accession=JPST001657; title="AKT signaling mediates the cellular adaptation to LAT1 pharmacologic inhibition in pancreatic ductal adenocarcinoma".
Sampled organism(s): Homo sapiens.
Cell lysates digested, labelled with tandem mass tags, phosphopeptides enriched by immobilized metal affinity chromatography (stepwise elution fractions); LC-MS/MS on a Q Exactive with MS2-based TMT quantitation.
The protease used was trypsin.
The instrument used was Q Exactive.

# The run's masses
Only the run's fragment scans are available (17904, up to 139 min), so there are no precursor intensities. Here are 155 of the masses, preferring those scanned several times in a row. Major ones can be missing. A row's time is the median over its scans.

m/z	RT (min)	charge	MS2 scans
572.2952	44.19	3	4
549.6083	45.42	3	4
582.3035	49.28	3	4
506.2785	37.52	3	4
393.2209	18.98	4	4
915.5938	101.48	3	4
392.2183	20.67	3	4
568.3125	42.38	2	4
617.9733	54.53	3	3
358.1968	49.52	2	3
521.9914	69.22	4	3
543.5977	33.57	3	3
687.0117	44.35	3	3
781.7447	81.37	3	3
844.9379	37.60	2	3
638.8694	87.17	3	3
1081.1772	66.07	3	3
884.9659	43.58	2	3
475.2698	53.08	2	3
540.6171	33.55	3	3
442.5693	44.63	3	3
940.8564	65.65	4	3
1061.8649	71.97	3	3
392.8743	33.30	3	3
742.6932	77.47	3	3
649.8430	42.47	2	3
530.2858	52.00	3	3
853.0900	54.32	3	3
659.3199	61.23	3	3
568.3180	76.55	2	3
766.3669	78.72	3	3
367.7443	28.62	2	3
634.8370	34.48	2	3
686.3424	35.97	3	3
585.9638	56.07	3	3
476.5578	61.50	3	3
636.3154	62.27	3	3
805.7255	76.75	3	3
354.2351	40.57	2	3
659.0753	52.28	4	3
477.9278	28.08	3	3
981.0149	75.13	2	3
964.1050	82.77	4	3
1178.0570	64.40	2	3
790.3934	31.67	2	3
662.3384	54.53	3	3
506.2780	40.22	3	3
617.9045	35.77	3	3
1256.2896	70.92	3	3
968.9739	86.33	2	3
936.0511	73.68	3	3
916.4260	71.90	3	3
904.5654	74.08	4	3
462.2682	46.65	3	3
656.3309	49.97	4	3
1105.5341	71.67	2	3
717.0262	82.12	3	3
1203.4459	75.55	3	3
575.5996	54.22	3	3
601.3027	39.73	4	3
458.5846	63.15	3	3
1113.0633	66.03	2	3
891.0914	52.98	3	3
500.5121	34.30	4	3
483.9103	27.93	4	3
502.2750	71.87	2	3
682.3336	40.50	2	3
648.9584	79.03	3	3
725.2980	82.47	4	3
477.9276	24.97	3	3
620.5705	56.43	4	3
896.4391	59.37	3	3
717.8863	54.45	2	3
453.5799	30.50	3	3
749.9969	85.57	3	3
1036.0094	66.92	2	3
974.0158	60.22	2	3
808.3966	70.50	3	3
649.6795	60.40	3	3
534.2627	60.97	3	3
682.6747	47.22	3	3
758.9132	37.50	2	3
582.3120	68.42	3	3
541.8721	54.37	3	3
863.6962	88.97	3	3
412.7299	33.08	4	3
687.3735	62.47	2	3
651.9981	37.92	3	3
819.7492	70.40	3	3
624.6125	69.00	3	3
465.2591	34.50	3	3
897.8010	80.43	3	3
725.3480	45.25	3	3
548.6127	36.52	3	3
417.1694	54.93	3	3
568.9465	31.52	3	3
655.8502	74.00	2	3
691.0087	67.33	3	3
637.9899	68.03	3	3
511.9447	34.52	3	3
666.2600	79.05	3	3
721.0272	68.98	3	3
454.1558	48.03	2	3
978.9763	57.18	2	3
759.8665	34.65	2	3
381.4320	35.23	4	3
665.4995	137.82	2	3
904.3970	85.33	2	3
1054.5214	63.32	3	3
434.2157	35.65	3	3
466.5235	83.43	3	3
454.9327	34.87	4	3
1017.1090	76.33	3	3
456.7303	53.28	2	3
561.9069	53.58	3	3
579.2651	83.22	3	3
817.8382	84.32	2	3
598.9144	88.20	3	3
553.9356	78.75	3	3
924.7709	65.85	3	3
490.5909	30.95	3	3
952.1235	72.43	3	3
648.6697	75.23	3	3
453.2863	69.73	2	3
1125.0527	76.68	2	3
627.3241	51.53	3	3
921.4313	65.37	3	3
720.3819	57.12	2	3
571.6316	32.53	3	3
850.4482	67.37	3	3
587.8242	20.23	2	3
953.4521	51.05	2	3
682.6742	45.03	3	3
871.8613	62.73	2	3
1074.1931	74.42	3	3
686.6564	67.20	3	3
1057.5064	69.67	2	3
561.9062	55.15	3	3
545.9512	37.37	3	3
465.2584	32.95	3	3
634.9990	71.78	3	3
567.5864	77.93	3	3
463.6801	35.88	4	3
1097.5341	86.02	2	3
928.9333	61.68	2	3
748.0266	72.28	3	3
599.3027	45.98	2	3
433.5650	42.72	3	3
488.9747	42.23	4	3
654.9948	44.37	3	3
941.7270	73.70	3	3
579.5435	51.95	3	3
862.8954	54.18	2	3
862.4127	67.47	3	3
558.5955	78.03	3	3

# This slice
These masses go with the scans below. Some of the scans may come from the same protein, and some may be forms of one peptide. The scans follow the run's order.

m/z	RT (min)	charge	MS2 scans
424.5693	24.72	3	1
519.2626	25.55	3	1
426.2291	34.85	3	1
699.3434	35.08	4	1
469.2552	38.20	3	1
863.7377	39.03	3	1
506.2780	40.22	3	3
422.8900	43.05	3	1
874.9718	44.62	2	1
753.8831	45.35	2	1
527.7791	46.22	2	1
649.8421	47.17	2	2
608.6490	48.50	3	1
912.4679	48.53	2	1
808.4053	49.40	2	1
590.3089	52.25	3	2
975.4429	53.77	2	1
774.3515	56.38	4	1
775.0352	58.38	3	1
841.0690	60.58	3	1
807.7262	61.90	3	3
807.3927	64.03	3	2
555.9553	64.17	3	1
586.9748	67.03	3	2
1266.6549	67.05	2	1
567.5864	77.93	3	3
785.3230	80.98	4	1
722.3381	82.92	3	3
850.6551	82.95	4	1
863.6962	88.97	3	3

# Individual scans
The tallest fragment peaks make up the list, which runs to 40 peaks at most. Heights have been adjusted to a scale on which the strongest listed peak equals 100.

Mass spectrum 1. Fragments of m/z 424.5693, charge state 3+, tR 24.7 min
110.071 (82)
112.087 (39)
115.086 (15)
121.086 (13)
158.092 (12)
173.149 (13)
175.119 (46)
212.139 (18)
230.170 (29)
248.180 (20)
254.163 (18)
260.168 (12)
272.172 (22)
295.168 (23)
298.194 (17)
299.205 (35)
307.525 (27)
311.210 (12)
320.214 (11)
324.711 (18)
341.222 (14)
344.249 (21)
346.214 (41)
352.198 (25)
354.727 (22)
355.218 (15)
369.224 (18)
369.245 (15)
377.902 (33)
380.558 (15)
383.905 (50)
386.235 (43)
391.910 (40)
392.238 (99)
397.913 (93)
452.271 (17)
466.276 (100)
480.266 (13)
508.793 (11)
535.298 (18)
Leading candidate: (+229.16)-RPRS(+79.97)PPPR (prob. 99%)
Source protein: Prickle planar cell polarity protein 3 (PRICKLE3, O43900)
What each peak is:
112.087 immonium R-NH3
158.092 y1-NH3
175.119 y1
230.170 tag ion
254.163 y2-H2O
272.172 y2
311.210 b3-H2O++
320.214 b3++
352.198 y3-NH3
354.727 b4-H3PO4++
369.224 y3
391.910 parent-H3PO4+++
466.276 y4
535.298 y5-H3PO4

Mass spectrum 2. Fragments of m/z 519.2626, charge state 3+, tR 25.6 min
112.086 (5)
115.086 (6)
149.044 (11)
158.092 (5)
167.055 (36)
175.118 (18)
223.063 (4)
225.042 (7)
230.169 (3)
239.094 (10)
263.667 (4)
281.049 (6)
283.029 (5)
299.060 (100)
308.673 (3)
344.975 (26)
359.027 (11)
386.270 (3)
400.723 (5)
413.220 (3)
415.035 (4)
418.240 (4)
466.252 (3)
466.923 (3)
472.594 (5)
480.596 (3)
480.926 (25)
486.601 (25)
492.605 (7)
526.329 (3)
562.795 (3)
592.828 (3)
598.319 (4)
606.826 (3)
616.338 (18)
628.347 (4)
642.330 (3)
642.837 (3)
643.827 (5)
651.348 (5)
Leading candidate: (+229.16)-RAS(+79.97)C(+57.02)RPTTAAR (prob. 99%)
Source protein: Rho guanine nucleotide exchange factor 17 (ARHGEF17, Q96PE2)
What each peak is:
112.086 immonium R-NH3
158.092 y1-NH3
175.118 y1
230.169 tag ion
263.667 b3-H3PO4++
308.673 y6++
386.270 b1
418.240 y4
486.601 parent-H3PO4+++
526.329 b3-H3PO4
606.826 b9-H3PO4++
616.338 y6

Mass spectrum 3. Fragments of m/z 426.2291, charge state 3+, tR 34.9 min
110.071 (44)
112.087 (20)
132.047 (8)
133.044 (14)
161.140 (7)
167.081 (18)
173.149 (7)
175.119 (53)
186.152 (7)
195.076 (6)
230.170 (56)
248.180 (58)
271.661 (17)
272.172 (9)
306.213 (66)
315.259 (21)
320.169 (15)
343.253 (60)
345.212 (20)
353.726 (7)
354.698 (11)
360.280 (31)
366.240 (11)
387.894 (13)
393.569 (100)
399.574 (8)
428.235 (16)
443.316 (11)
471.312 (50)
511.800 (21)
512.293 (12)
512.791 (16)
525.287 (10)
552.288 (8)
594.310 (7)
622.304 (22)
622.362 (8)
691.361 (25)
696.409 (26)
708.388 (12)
Leading candidate: (+229.16)-LQPS(+79.97)PNRR (prob. 99%)
Source protein: Arf-GAP with SH3 domain, ANK repeat and PH domain-containing protein 2 (ASAP2, O43150)
What each peak is:
112.087 immonium R-NH3
175.119 y1
230.170 tag ion
271.661 y4++
315.259 a1
343.253 b1
354.698 y6-H3PO4++
393.569 parent-H3PO4+++
428.235 y3-NH3
443.316 a2
471.312 b2
525.287 y4-NH3
708.388 y6-H3PO4

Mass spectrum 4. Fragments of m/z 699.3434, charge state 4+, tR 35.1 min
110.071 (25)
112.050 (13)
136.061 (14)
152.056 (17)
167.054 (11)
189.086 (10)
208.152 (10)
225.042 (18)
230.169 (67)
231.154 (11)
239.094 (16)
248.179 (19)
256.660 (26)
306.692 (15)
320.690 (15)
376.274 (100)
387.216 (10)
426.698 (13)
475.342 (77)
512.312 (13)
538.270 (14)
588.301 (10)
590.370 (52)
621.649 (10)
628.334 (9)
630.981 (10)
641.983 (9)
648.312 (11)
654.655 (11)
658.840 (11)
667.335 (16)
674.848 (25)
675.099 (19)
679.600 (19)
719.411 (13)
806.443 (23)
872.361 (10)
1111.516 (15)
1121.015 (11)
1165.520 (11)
Leading candidate: (+229.16)-RGS(+79.97)QNSSEHRPPASSTSEDVK(+229.16) (prob. 90%)
Source protein: Zinc finger protein 609 (ZNF609, O15014)
What each peak is:
110.071 immonium H
189.086 internal ST
230.169 tag ion
256.660 b3-H3PO4++
320.690 b4-H3PO4++
376.274 y1
426.698 b5++
475.342 y2
512.312 b3-H3PO4
590.370 y3
674.848 parent-H3PO4++++
675.099 parent-H3PO4++++ isotope
719.411 y4
806.443 y5
1111.516 b19-H3PO4++

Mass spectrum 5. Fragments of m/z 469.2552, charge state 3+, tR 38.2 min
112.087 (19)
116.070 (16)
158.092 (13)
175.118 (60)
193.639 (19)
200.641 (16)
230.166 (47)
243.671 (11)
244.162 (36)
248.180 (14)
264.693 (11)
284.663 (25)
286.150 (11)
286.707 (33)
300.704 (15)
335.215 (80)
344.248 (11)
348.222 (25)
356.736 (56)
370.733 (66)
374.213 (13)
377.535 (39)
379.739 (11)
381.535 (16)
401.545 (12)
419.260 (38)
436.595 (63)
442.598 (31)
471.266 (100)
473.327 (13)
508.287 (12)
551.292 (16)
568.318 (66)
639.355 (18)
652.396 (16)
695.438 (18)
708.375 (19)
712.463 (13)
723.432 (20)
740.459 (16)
Leading candidate: (+229.16)-RTLS(+79.97)APPAQR (prob. 99%)
Source protein: Prickle planar cell polarity protein 3 (PRICKLE3, O43900)
What each peak is:
112.087 immonium R-NH3
158.092 y1-NH3
175.118 y1
193.639 b1++
244.162 b2++
284.663 y5++
286.150 y2-NH3
300.704 b3++
335.215 b4-H3PO4++
370.733 b5-H3PO4++
374.213 y3
419.260 b6-H3PO4++
436.595 parent-H3PO4+++
471.266 y4
551.292 y5-NH3
568.318 y5
639.355 y6
708.375 y7-H3PO4
740.459 b5-H3PO4

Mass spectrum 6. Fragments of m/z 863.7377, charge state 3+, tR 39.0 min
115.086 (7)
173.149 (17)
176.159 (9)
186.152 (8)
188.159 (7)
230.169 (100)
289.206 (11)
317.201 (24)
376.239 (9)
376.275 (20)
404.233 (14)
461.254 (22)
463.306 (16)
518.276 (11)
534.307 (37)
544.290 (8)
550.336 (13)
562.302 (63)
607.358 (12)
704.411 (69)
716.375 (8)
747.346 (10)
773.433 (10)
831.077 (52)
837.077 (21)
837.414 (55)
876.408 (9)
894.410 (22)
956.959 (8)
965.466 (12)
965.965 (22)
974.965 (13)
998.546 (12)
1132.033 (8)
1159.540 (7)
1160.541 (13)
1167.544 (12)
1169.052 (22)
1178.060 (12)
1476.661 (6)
Leading candidate: (+229.16)-SSGTPGC(+57.02)SSGTERPQS(+79.97)PGSSK(+229.16) (prob. 99%)
Source protein: Fanconi anemia group M protein (FANCM, Q8IYD8)
What each peak is:
230.169 tag ion
289.206 a1
317.201 b1
376.239 a2
376.275 y1
404.233 b2
461.254 b3
463.306 y2
534.307 a4
544.290 b4-H2O
550.336 y3
562.302 b4
607.358 y4
704.411 y5
716.375 b6
747.346 b13++
773.433 y6-H3PO4
831.077 parent-H3PO4+++
876.408 b7
894.410 b16-H3PO4++
965.466 y17-H3PO4++
965.965 y17-H3PO4++ isotope
998.546 y8-H3PO4
1476.661 b13-NH3

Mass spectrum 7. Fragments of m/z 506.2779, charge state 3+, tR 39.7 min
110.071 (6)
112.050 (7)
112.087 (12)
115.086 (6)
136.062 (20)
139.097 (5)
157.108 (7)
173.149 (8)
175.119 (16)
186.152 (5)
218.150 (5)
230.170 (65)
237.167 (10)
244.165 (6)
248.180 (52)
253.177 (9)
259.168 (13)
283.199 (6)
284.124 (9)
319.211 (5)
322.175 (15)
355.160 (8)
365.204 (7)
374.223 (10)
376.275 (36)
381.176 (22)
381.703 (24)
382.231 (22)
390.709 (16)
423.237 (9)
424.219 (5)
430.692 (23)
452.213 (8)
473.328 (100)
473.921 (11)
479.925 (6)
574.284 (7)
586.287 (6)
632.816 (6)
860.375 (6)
Leading candidate: (+229.16)-GSS(+79.97)YRALPK(+229.16) (prob. 65%); (+229.16)-GSSY(+79.97)RALPK(+229.16) (prob. 30%)
Same sequence; the site is what is uncertain.
Source protein: Paired amphipathic helix protein Sin3a (SIN3A, Q96ST3) (or a close relative)
What each peak is under the best match:
112.087 immonium R-NH3
230.170 tag ion
237.167 y2++
374.223 b2
376.275 y1
381.703 b5-H3PO4++
430.692 b5++
473.328 y2

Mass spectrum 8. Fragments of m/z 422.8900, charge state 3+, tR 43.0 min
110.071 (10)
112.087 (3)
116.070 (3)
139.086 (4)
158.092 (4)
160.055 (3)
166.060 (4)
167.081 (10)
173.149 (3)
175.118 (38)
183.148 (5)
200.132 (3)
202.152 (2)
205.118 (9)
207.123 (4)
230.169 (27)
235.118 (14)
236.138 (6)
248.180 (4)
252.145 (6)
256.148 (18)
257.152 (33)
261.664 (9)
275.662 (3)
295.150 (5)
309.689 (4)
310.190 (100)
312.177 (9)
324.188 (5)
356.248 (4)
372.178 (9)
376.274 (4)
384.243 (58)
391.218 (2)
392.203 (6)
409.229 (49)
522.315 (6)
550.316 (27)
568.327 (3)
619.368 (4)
Leading candidate: (+229.16)-PGPS(+79.97)PLPHR (prob. 99%)
Source protein: U1 small nuclear ribonucleoprotein 70 kDa (SNRNP70, P08621)
What each peak is:
110.071 immonium H
112.087 immonium R-NH3
158.092 y1-NH3
175.118 y1
205.118 y3++
207.123 internal PH-CO
230.169 tag ion
235.118 internal PH
295.150 y2-NH3
312.177 y2
356.248 a2
384.243 b2
391.218 y3-H2O
392.203 y3-NH3
409.229 y3
522.315 y4
550.316 b4-H3PO4
619.368 y5

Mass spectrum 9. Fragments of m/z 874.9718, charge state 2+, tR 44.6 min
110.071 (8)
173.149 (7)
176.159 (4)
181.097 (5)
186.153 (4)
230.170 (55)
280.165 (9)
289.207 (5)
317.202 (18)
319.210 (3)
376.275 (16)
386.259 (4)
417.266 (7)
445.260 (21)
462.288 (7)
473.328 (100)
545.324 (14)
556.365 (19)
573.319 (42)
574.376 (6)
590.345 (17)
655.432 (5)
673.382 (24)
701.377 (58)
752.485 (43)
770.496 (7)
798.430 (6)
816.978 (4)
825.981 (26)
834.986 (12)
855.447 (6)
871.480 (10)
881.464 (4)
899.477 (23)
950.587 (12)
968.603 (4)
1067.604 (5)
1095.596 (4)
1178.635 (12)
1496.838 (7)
Leading candidate: (+229.16)-SQQQPTPVT(+79.97)PK(+229.16) (prob. 99%)
Source protein: Histone acetyltransferase KAT7 (KAT7, O95251)
What each peak is:
230.170 tag ion
289.207 a1
317.202 b1
376.275 y1
417.266 a2
445.260 b2
473.328 y2
545.324 a3
556.365 y3-H3PO4
573.319 b3
655.432 y4-H3PO4
673.382 a4
701.377 b4
752.485 y5-H3PO4
798.430 b5
825.981 parent-H3PO4++
871.480 a6
881.464 b6-H2O
899.477 b6
950.587 y7-H3PO4
1067.604 a8
1095.596 b8
1178.635 b9-H3PO4

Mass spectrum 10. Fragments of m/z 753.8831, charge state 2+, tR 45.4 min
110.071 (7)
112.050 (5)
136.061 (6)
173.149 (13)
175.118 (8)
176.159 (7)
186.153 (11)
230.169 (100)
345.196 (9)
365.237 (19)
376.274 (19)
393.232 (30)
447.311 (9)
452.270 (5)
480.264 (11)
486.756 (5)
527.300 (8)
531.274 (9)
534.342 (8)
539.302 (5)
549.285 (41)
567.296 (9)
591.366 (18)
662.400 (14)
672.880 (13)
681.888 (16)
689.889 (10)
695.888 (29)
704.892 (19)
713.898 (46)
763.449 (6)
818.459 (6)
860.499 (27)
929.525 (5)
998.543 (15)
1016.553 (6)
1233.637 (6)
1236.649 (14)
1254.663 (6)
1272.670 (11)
Leading candidate: (+229.16)-YSS(+79.97)PTAGSAK(+229.16) (prob. 98%)
Source protein: Retinoblastoma-like protein 1 (RBL1, P28749)
What each peak is:
230.169 tag ion
365.237 a1
376.274 y1
393.232 b1
447.311 y2
452.270 a2
480.264 b2
534.342 y3
549.285 b3-H3PO4
591.366 y4
662.400 y5
704.892 parent-H3PO4++
763.449 y6
860.499 y7
929.525 y8-H3PO4
1016.553 y9-H3PO4

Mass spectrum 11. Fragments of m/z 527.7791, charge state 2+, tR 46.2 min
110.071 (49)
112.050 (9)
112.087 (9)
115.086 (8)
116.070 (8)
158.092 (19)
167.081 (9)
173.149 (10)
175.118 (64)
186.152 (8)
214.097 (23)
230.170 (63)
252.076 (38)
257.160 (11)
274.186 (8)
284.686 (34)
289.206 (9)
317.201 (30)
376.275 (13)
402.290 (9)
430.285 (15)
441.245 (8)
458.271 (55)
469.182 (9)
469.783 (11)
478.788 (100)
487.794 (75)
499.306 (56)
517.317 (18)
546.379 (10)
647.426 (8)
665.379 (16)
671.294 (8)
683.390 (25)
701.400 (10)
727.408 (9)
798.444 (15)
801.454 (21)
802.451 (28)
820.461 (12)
Leading candidate: (+229.16)-SLS(+79.97)PSVR (prob. 99%)
Source protein: Rho guanine nucleotide exchange factor 17 (ARHGEF17, Q96PE2)
What each peak is:
112.087 immonium R-NH3
158.092 y1-NH3
175.118 y1
230.170 tag ion
257.160 y2-NH3
274.186 y2
289.206 a1
317.201 b1
402.290 a2
430.285 b2
441.245 y4-NH3
458.271 y4
478.788 parent-H3PO4++
499.306 b3-H3PO4
683.390 b5-H3PO4

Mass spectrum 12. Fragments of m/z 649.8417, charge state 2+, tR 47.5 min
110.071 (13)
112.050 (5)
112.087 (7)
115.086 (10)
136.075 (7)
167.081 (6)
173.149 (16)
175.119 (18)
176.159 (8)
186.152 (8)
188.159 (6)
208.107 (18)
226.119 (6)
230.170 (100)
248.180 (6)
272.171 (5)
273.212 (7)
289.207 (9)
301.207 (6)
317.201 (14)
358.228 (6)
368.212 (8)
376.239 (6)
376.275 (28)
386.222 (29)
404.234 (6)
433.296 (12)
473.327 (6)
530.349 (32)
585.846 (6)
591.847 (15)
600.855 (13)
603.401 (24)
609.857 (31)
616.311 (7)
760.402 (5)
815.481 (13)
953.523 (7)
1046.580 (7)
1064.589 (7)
Leading candidate: (+229.16)-SS(+79.97)PDGGLK(+229.16) (prob. 98%)
Source protein: Protein PRRC2A (PRRC2A, P48634)
What each peak is:
230.170 tag ion
289.207 a1
317.201 b1
376.275 y1
386.222 b2-H3PO4
600.855 parent-H3PO4++
603.401 y4
815.481 y6

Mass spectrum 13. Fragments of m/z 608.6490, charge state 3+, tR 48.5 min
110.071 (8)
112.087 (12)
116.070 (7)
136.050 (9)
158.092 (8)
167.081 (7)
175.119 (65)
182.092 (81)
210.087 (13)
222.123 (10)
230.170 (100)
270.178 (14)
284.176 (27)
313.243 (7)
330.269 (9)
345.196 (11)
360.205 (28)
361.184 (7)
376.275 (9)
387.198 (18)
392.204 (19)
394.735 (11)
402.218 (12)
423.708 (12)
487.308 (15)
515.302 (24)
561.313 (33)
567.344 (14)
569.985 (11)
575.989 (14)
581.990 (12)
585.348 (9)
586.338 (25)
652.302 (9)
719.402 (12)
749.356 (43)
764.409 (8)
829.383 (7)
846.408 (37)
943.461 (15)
Leading candidate: (+229.16)-DGLAPEK(+229.16)TS(+79.97)PDR (prob. 90%); (+229.16)-DGLAPEK(+229.16)T(+79.97)SPDR (prob. 10%)
Same sequence; the site is what is uncertain.
Source protein: Arginine/serine-rich coiled-coil protein 2 (RSRC2, Q7L4I2)
What each peak is under the best match:
112.087 immonium R-NH3
158.092 y1-NH3
175.119 y1
230.170 tag ion
345.196 b1
387.198 y3
402.218 b2
487.308 a3
515.302 b3
575.989 parent-H3PO4+++
585.348 b7++
586.338 b4

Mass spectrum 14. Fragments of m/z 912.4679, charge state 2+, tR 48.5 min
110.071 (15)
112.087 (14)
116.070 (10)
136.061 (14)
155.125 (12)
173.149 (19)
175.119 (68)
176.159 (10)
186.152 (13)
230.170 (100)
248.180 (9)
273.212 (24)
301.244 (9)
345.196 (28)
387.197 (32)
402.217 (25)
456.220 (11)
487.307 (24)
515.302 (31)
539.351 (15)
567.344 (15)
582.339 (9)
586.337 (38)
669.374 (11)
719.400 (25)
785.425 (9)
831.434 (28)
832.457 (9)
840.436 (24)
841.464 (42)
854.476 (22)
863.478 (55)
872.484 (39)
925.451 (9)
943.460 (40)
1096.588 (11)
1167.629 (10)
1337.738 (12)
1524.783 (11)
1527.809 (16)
Same neutral mass as scan 13, at another charge and at about the same time. The peaks in common include that scan's b1, b2, b3, b4, y1 and y3.
Leading candidate: (+229.16)-DGLAPEK(+229.16)TS(+79.97)PDR (prob. 95%); (+229.16)-DGLAPEK(+229.16)T(+79.97)SPDR (prob. 5%)
Same sequence; the site is what is uncertain.
Source protein: Arginine/serine-rich coiled-coil protein 2 (RSRC2, Q7L4I2)
What each peak is under the best match:
112.087 immonium R-NH3
175.119 y1
230.170 tag ion
345.196 b1
387.197 y3
402.217 b2
456.220 y4-H3PO4
487.307 a3
515.302 b3
586.337 b4
863.478 parent-H3PO4++

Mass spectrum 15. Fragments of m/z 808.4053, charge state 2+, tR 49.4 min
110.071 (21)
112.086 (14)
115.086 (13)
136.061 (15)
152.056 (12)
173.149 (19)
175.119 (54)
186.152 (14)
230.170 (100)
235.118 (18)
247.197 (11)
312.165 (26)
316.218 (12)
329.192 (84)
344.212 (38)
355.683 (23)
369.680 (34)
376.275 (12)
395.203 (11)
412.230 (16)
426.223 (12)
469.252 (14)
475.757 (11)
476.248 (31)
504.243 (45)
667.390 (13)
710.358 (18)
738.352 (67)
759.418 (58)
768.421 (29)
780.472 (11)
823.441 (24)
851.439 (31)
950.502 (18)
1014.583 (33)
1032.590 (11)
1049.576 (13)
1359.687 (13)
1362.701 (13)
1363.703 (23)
Leading candidate: (+229.16)-NC(+57.02)PHIVVGT(+79.97)PGR (prob. 99%)
Source protein: Spliceosome RNA helicase DDX39B (DDX39B, Q13838)
What each peak is:
110.071 immonium H
112.086 immonium R-NH3
175.119 y1
230.170 tag ion
235.118 internal PH
312.165 y3-NH3
316.218 a1
329.192 y3
344.212 b1
412.230 y4-H3PO4
469.252 y5-H3PO4
475.757 b6++
476.248 a2
504.243 b2
667.390 y7-H3PO4
710.358 a4
738.352 b4
759.418 parent-H3PO4++
780.472 y8-H3PO4
823.441 a5
851.439 b5
950.502 b6
1014.583 y10-H3PO4
1049.576 b7

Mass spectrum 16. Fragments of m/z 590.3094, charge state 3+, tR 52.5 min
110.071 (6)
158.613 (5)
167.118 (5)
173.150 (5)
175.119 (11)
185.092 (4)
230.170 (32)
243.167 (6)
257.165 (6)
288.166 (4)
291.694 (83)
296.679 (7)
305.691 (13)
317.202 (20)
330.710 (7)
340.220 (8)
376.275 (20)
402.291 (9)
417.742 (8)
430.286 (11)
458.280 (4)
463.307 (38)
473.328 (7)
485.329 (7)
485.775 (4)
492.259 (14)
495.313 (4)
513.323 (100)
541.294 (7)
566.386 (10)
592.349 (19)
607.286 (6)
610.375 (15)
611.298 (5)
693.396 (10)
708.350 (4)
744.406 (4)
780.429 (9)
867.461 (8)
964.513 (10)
Leading candidate: (+229.16)-SLT(+79.97)PPPSSTESK(+229.16) (prob. 99%)
Source protein: Transcription factor 20 (TCF20, Q9UGU0)
What each peak is:
185.092 internal PS
230.170 tag ion
288.166 y3-NH3++
296.679 y3++
317.202 b1
376.275 y1
402.291 a2
430.286 b2
463.307 y2
513.323 b3-H3PO4
592.349 y3
610.375 b4-H3PO4
611.298 b3
693.396 y4
708.350 b4
780.429 y5
867.461 y6
964.513 y7

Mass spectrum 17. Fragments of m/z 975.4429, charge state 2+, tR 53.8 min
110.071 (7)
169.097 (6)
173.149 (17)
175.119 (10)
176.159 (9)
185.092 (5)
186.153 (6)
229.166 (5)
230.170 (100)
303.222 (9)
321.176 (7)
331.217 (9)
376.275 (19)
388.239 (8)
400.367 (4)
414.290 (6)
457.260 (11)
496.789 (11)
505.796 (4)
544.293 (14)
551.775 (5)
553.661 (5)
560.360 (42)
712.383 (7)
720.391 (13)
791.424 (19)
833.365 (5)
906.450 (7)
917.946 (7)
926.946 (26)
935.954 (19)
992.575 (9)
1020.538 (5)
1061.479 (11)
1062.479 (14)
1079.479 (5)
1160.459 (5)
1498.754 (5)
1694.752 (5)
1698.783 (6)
Leading candidate: (+229.16)-TGS(+79.97)C(+57.02)SELDAC(+57.02)PSK(+229.16) (prob. 80%); (+229.16)-TGSC(+57.02)S(+79.97)ELDAC(+57.02)PSK(+229.16) (prob. 20%)
Same sequence; the site is what is uncertain.
Source protein: Kinesin-like protein KIF13A (KIF13A, Q9H1H9)
What each peak is under the best match:
230.170 tag ion
303.222 a1
331.217 b1
376.275 y1
388.239 b2
457.260 b3-H3PO4
560.360 y3
720.391 y4
791.424 y5
833.365 b6-H3PO4
906.450 y6
1061.479 b8-H3PO4
1062.479 b8-H3PO4 isotope

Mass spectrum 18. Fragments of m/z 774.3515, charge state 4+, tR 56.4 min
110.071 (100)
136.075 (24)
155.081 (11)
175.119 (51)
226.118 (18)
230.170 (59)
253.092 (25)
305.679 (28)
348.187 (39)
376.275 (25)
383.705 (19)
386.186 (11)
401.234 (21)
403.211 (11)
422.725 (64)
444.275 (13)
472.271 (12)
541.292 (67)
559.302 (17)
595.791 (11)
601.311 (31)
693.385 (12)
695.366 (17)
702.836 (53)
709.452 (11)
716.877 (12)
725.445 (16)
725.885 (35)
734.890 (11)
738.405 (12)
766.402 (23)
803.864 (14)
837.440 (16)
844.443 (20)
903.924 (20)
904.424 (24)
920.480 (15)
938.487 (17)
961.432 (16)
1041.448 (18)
Leading candidate: (+229.16)-GNAS(+79.97)PGAATHDSLSDYGPQDSRPTPMR (prob. 99%)
Source protein: Transcription factor 20 (TCF20, Q9UGU0)
What each peak is:
110.071 immonium H
136.075 immonium Y
155.081 internal PG
175.119 y1
226.118 internal PQ
230.170 tag ion
253.092 internal HD
386.186 y3-NH3
401.234 b2
403.211 y3
422.725 y7++
444.275 a3
472.271 b3
541.292 b4-H3PO4
595.791 b11-H3PO4++
601.311 y5
695.366 b6-H3PO4
702.836 y12++
766.402 b7-H3PO4
803.864 y14++
837.440 b8-H3PO4
844.443 y7
903.924 y16++
904.424 y16++ isotope
938.487 b9-H3PO4
961.432 y17++

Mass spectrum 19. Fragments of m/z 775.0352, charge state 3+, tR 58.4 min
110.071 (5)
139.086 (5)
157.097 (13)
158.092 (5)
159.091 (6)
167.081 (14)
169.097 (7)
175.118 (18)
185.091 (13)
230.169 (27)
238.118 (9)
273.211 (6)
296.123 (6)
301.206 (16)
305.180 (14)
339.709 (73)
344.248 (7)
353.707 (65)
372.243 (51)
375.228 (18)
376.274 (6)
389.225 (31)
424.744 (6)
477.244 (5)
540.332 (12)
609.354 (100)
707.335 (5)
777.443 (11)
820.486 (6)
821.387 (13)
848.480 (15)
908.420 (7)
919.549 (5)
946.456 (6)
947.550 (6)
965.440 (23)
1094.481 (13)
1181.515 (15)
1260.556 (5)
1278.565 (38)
Leading candidate: (+229.16)-AAPAS(+79.97)PAAVPSEGSGGSTTGWR (prob. 99%)
Source protein: Major centromere autoantigen B (CENPB, P07199)
What each peak is:
157.097 internal PS-CO
158.092 y1-NH3
159.091 immonium W
167.081 internal PS-H2O
169.097 internal AP
175.118 y1
185.091 internal PS
230.169 tag ion
273.211 a1
301.206 b1
344.248 a2
372.243 b2
540.332 b4
609.354 b5-H3PO4
707.335 b5
777.443 b7-H3PO4
821.387 y8
848.480 b8-H3PO4
908.420 y9
946.456 b8
947.550 b9-H3PO4
965.440 y10
1094.481 y11
1181.515 y12
1260.556 y13-H2O
1278.565 y13

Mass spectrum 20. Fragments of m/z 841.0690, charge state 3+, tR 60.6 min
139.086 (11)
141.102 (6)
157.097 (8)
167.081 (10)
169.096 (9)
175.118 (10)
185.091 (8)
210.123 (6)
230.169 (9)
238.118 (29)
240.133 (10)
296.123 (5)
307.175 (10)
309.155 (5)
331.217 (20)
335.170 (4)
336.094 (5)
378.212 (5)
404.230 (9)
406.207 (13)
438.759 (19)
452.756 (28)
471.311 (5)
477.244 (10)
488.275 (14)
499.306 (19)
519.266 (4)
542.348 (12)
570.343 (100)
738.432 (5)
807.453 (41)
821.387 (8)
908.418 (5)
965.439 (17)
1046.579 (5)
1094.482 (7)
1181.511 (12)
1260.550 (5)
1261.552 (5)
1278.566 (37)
Against scan 19, the neutral mass is about 198.10 Da heavier. The peaks in common include that scan's y1, y8, y9, y10, y11, y12 and y13. Shifted by that mass: that scan's b1 to 499.306 (b3 here), b2 to 570.343 (b4 here), b4 to 738.432 (b6 here).
Leading candidate: (+229.16)-TPAAPAS(+79.97)PAAVPSEGSGGSTTGWR (prob. 99%)
Source protein: Major centromere autoantigen B (CENPB, P07199)
What each peak is:
141.102 internal PA-CO
157.097 internal PS-CO
167.081 internal PS-H2O
169.096 internal PA
175.118 y1
185.091 internal PS
230.169 tag ion
240.133 internal PAA
331.217 b1
336.094 internal PAS(+79.97)
471.311 a3
499.306 b3
519.266 y4
542.348 a4
570.343 b4
738.432 b6
807.453 b7-H3PO4
821.387 y8
908.418 y9
965.439 y10
1046.579 b10-H3PO4
1094.482 y11
1181.511 y12
1260.550 y13-H2O
1261.552 y13-H2O isotope
1278.566 y13

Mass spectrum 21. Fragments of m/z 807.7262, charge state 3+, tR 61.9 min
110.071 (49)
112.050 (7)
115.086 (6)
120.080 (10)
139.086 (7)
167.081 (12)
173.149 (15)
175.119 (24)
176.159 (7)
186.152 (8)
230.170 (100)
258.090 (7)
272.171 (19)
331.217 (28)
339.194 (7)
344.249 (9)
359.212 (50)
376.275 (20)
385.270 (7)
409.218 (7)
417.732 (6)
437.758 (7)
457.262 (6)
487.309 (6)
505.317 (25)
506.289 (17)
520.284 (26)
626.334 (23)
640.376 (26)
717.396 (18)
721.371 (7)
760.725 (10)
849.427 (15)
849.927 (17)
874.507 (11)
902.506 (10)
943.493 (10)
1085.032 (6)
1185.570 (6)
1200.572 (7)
Leading candidate: (+229.16)-EPTS(+79.97)PPFRPC(+57.02)PEPDEK(+229.16) (prob. 80%); (+229.16)-EPT(+79.97)SPPFRPC(+57.02)PEPDEK(+229.16) (prob. 10%)
Same sequence; the site is what is uncertain.
Source protein: Semaphorin-4C (SEMA4C, Q9C0C4)
What each peak is under the best match:
120.080 immonium F
230.170 tag ion
331.217 a1
359.212 b1
376.275 y1
487.309 y2-H2O
505.317 y2
626.334 b4-H3PO4
717.396 y4
849.427 y12++
849.927 y12++ isotope
943.493 y6
1200.572 y8

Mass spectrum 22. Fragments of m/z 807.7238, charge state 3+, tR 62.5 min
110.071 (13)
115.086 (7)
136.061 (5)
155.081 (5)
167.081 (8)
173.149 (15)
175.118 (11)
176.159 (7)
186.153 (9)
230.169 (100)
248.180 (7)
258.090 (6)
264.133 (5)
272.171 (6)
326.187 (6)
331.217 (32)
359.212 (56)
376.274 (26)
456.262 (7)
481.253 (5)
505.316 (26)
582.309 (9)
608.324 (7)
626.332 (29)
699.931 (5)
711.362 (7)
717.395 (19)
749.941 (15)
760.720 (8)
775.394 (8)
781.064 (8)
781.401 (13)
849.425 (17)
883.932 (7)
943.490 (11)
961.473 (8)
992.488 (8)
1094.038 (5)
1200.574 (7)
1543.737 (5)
Leading candidate: (+229.16)-EPTS(+79.97)PPFRPC(+57.02)PEPDEK(+229.16) (prob. 95%)
Source protein: Semaphorin-4C (SEMA4C, Q9C0C4)
What each peak is:
230.169 tag ion
258.090 internal PC(+57.02)
331.217 a1
359.212 b1
376.274 y1
456.262 b2
505.316 y2
626.332 b4-H3PO4
717.395 y4
849.425 y12++
883.932 y13-H3PO4++
943.490 y6
1200.574 y8

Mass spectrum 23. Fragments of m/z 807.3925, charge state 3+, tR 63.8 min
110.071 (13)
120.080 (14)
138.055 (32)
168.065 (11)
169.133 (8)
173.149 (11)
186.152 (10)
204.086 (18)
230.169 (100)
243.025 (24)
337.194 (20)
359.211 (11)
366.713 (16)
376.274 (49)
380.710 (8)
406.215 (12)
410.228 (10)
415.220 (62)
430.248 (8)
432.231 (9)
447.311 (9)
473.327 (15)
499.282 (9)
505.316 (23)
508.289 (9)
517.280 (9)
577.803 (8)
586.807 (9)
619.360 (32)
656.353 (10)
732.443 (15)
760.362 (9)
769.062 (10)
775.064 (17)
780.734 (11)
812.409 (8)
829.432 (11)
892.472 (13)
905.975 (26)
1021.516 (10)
Leading candidate: (+229.16)-EASRSS(+79.97)PVEFEC(+57.02)INEK(+229.16) (prob. 98%)
Source protein: Copine-3 (CPNE3, O75131)
What each peak is:
120.080 immonium F
230.169 tag ion
337.194 b4++
359.211 b1
376.274 y1
380.710 b5++
415.220 b6-H3PO4++
430.248 b2
505.316 y2
517.280 b3
577.803 b9-H3PO4++
619.360 y3
656.353 b4-NH3
732.443 y4
829.432 b6-H3PO4
892.472 y5
1021.516 y6

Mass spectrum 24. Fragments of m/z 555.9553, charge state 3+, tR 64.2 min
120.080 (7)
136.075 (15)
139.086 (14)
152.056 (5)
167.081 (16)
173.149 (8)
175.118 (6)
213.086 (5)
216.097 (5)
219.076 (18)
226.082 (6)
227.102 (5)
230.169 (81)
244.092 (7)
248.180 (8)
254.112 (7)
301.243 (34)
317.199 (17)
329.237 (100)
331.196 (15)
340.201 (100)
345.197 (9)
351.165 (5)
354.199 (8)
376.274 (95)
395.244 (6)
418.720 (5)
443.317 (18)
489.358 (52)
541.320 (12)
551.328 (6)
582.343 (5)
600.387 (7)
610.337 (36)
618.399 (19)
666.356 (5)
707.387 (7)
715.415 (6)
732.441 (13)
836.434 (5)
Leading candidate: (+229.16)-VPDS(+79.97)PENELK(+229.16) (prob. 99%)
Source protein: InaD-like protein (PATJ, Q8NI35)
What each peak is:
213.086 internal PD
216.097 internal EN-CO
226.082 internal EN-H2O
227.102 internal PE
230.169 tag ion
244.092 internal EN
301.243 a1
329.237 b1
376.274 y1
489.358 y2
541.320 b3
600.387 y3-H2O
610.337 b4-H3PO4
618.399 y3
707.387 b5-H3PO4
715.415 y4-NH3
732.441 y4
836.434 b6-H3PO4

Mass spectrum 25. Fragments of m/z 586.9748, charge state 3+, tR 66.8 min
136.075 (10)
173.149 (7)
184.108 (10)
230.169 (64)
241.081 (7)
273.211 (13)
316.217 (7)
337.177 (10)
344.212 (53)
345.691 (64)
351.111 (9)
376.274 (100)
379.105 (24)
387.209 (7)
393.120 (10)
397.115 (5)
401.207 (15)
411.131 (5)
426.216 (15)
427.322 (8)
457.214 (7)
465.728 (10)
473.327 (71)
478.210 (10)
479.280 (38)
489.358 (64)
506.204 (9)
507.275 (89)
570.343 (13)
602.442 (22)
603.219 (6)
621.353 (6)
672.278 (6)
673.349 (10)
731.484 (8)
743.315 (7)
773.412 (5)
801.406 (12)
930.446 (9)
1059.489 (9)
Leading candidate: (+229.16)-NYPS(+79.97)QEELIK(+229.16) (prob. 99%)
Source protein: Breast cancer type 1 susceptibility protein (BRCA1, P38398)
What each peak is:
136.075 immonium Y
230.169 tag ion
316.217 a1
344.212 b1
376.274 y1
479.280 a2
489.358 y2
507.275 b2
602.442 y3
673.349 b4-H3PO4
731.484 y4
801.406 b5-H3PO4
930.446 b6-H3PO4
1059.489 b7-H3PO4

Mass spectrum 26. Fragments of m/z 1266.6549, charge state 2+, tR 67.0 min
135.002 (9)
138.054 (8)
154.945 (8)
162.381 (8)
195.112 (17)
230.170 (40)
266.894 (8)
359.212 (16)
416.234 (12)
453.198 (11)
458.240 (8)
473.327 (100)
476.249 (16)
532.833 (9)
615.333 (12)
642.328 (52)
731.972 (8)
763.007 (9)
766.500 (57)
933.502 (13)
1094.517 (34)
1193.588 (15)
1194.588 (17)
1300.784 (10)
Leading candidate: (+229.16)-EGPEPPEEVPPPTT(+79.97)PPVPK(+229.16) (prob. 80%); (+229.16)-EGPEPPEEVPPPT(+79.97)TPPVPK(+229.16) (prob. 10%)
Same sequence; the site is what is uncertain.
Source protein: Protein PRRC2A (PRRC2A, P48634)
What each peak is under the best match:
195.112 internal PP
230.170 tag ion
359.212 b1
416.234 b2
453.198 internal EPPE
473.327 y2
642.328 b4
766.500 y5
1094.517 b8
1193.588 b9
1194.588 b9 isotope

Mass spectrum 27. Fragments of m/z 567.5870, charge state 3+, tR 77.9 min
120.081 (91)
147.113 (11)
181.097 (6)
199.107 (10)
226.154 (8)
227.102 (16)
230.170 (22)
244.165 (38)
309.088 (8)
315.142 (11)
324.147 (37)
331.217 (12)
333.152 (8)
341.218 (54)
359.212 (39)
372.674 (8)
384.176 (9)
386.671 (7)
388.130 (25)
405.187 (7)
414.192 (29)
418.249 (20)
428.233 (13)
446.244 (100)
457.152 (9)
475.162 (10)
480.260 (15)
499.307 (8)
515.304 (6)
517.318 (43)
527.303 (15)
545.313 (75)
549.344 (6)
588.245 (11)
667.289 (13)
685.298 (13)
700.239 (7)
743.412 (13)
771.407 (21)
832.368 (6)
Leading candidate: no reliable match

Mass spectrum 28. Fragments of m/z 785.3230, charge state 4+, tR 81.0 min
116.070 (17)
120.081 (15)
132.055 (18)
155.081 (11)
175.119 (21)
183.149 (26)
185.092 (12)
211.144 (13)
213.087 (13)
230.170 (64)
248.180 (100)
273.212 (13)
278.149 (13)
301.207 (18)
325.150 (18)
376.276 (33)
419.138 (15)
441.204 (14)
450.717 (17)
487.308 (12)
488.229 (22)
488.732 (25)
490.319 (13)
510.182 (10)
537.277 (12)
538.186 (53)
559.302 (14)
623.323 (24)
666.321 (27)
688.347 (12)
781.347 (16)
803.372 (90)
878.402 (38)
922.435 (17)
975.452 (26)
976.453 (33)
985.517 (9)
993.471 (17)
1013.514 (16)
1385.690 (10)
Leading candidate: unassigned

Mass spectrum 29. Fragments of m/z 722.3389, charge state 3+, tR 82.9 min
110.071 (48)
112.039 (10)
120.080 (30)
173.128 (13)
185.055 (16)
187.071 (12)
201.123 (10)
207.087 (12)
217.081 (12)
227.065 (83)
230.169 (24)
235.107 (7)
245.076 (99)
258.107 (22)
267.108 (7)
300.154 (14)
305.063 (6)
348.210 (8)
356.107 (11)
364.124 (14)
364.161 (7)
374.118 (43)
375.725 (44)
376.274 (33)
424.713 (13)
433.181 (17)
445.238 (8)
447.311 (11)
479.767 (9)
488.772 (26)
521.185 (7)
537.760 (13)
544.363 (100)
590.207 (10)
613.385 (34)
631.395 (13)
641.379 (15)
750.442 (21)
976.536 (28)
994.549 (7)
Leading candidate: (+42.01)-SDEFSLADALPEHS(+79.97)PAK(+229.16) (prob. 99%)
Source protein: MAPK-interacting and spindle-stabilizing protein-like (MAPK1IP1L, Q8NDC0)
What each peak is:
110.071 immonium H
120.080 immonium F
173.128 internal SL-CO
187.071 internal AD
201.123 internal SL
217.081 a2
227.065 b2-H2O
230.169 tag ion
235.107 internal FS
245.076 b2
258.107 internal ADA
267.108 internal EH
300.154 internal LAD
305.063 internal HS(+79.97)
356.107 b3-H2O
364.161 internal PEH
374.118 b3
375.725 y5-H3PO4++
376.274 y1
424.713 y5++
447.311 y2
488.772 y7-H3PO4++
521.185 b4
537.760 y7++
544.363 y3
590.207 b5-H2O
613.385 y4-H3PO4
750.442 y5-H3PO4
976.536 y7-H3PO4

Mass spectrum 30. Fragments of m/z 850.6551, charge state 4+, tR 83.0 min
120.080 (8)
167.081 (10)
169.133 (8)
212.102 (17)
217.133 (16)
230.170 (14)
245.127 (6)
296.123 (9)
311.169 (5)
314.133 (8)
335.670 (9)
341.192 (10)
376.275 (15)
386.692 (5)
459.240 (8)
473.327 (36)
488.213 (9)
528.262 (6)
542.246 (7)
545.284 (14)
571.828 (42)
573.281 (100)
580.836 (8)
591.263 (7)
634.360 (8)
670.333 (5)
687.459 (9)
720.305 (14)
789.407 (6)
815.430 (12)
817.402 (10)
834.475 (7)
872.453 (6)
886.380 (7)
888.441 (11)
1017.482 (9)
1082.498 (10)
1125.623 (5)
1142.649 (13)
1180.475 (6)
Leading candidate: (+229.16)-DGGNPFAEPSELDNPFQDPAVIQHRPS(+79.97)R (prob. 90%)
Source protein: Secretory carrier-associated membrane protein 3 (SCAMP3, O14828)
What each peak is:
120.080 immonium F
212.102 internal NP
217.133 internal PF-CO
230.170 tag ion
245.127 internal PF
296.123 internal EPS-H2O
314.133 internal EPS
341.192 y3-H3PO4
459.240 b3
488.213 internal PFQD
528.262 y8-NH3++
542.246 internal PSELD
545.284 a4
571.828 y10-H3PO4++
573.281 b4
670.333 b5
789.407 a6
815.430 y14-H3PO4++
817.402 b6
872.453 y15-H3PO4++
888.441 b7
1017.482 b8
1142.649 y10-H3PO4

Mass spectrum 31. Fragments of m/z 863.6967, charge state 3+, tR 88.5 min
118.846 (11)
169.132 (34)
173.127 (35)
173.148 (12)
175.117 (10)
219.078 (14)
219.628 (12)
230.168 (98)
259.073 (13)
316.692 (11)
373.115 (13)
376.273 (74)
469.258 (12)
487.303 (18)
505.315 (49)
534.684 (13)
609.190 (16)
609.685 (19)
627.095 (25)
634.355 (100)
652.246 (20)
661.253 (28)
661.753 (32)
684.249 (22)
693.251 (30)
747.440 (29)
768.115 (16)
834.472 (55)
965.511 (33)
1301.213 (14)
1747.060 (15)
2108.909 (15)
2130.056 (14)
Leading candidate: none found

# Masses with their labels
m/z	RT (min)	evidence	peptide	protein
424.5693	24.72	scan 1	(+229.16)-RPRS(+79.97)PPPR	PRICKLE3
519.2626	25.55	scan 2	(+229.16)-RAS(+79.97)C(+57.02)RPTTAAR	ARHGEF17
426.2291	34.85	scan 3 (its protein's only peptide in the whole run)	(+229.16)-LQPS(+79.97)PNRR	ASAP2 (rests on one peptide)
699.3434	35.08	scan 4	(+229.16)-RGS(+79.97)QNSSEHRPPASSTSEDVK(+229.16)	ZNF609
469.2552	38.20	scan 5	(+229.16)-RTLS(+79.97)APPAQR	PRICKLE3
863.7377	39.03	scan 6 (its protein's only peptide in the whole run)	(+229.16)-SSGTPGC(+57.02)SSGTERPQS(+79.97)PGSSK(+229.16)	FANCM (rests on one peptide)
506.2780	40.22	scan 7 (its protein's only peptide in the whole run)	(+229.16)-GSS(+79.97)YRALPK(+229.16) (site uncertain)	SIN3A (or a close relative) (rests on one peptide)
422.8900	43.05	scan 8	(+229.16)-PGPS(+79.97)PLPHR	SNRNP70
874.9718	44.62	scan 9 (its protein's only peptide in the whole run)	(+229.16)-SQQQPTPVT(+79.97)PK(+229.16)	KAT7 (rests on one peptide)
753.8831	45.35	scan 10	(+229.16)-YSS(+79.97)PTAGSAK(+229.16)	RBL1
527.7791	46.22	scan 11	(+229.16)-SLS(+79.97)PSVR	ARHGEF17
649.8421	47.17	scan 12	(+229.16)-SS(+79.97)PDGGLK(+229.16)	PRRC2A
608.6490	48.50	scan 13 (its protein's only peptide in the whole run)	(+229.16)-DGLAPEK(+229.16)TS(+79.97)PDR (site uncertain)	RSRC2 (rests on one peptide)
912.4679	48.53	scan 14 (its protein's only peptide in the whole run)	(+229.16)-DGLAPEK(+229.16)TS(+79.97)PDR (site uncertain)	RSRC2 (rests on one peptide)
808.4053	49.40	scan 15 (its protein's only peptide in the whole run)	(+229.16)-NC(+57.02)PHIVVGT(+79.97)PGR	DDX39B (rests on one peptide)
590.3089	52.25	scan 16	(+229.16)-SLT(+79.97)PPPSSTESK(+229.16)	TCF20
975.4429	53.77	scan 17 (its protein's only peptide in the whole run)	(+229.16)-TGS(+79.97)C(+57.02)SELDAC(+57.02)PSK(+229.16) (site uncertain)	KIF13A (rests on one peptide)
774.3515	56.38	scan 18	(+229.16)-GNAS(+79.97)PGAATHDSLSDYGPQDSRPTPMR	TCF20
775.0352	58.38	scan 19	(+229.16)-AAPAS(+79.97)PAAVPSEGSGGSTTGWR	CENPB
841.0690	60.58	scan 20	(+229.16)-TPAAPAS(+79.97)PAAVPSEGSGGSTTGWR	CENPB
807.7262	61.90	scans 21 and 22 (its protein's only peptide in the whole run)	(+229.16)-EPTS(+79.97)PPFRPC(+57.02)PEPDEK(+229.16)	SEMA4C (rests on one peptide)
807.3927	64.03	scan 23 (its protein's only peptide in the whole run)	(+229.16)-EASRSS(+79.97)PVEFEC(+57.02)INEK(+229.16)	CPNE3 (rests on one peptide)
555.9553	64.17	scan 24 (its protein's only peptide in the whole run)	(+229.16)-VPDS(+79.97)PENELK(+229.16)	PATJ (rests on one peptide)
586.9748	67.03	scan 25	(+229.16)-NYPS(+79.97)QEELIK(+229.16)	BRCA1
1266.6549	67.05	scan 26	(+229.16)-EGPEPPEEVPPPTT(+79.97)PPVPK(+229.16) (site uncertain)	PRRC2A
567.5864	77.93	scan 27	unlabelled	-
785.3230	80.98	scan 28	unlabelled	-
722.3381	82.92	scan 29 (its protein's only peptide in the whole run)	(+42.01)-SDEFSLADALPEHS(+79.97)PAK(+229.16)	MAPK1IP1L (rests on one peptide)
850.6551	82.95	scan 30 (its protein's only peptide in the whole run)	(+229.16)-DGGNPFAEPSELDNPFQDPAVIQHRPS(+79.97)R	SCAMP3 (rests on one peptide)
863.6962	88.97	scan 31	unlabelled	-

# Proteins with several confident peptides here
- Scans 1 and 5: 2 peptides of Prickle planar cell polarity protein 3 (PRICKLE3, O43900). These scans cover residues 488-497 and 499-506 of its 615 residues.
- Scans 2 and 11: 2 peptides of Rho guanine nucleotide exchange factor 17 (ARHGEF17, Q96PE2). These scans cover residues 41-51 and 77-83 of its 2063 residues.
- Scans 12 and 26: 2 peptides of Protein PRRC2A (PRRC2A, P48634). These scans cover residues 597-615 and 1670-1677 of its 2157 residues.
- Scans 16 and 18: 2 peptides of Transcription factor 20 (TCF20, Q9UGU0). These scans cover residues 963-989 and 1669-1680 of its 1960 residues.
- Scans 19 and 20: 2 peptides of Major centromere autoantigen B (CENPB, P07199). These scans cover residues 150-173 of its 599 residues.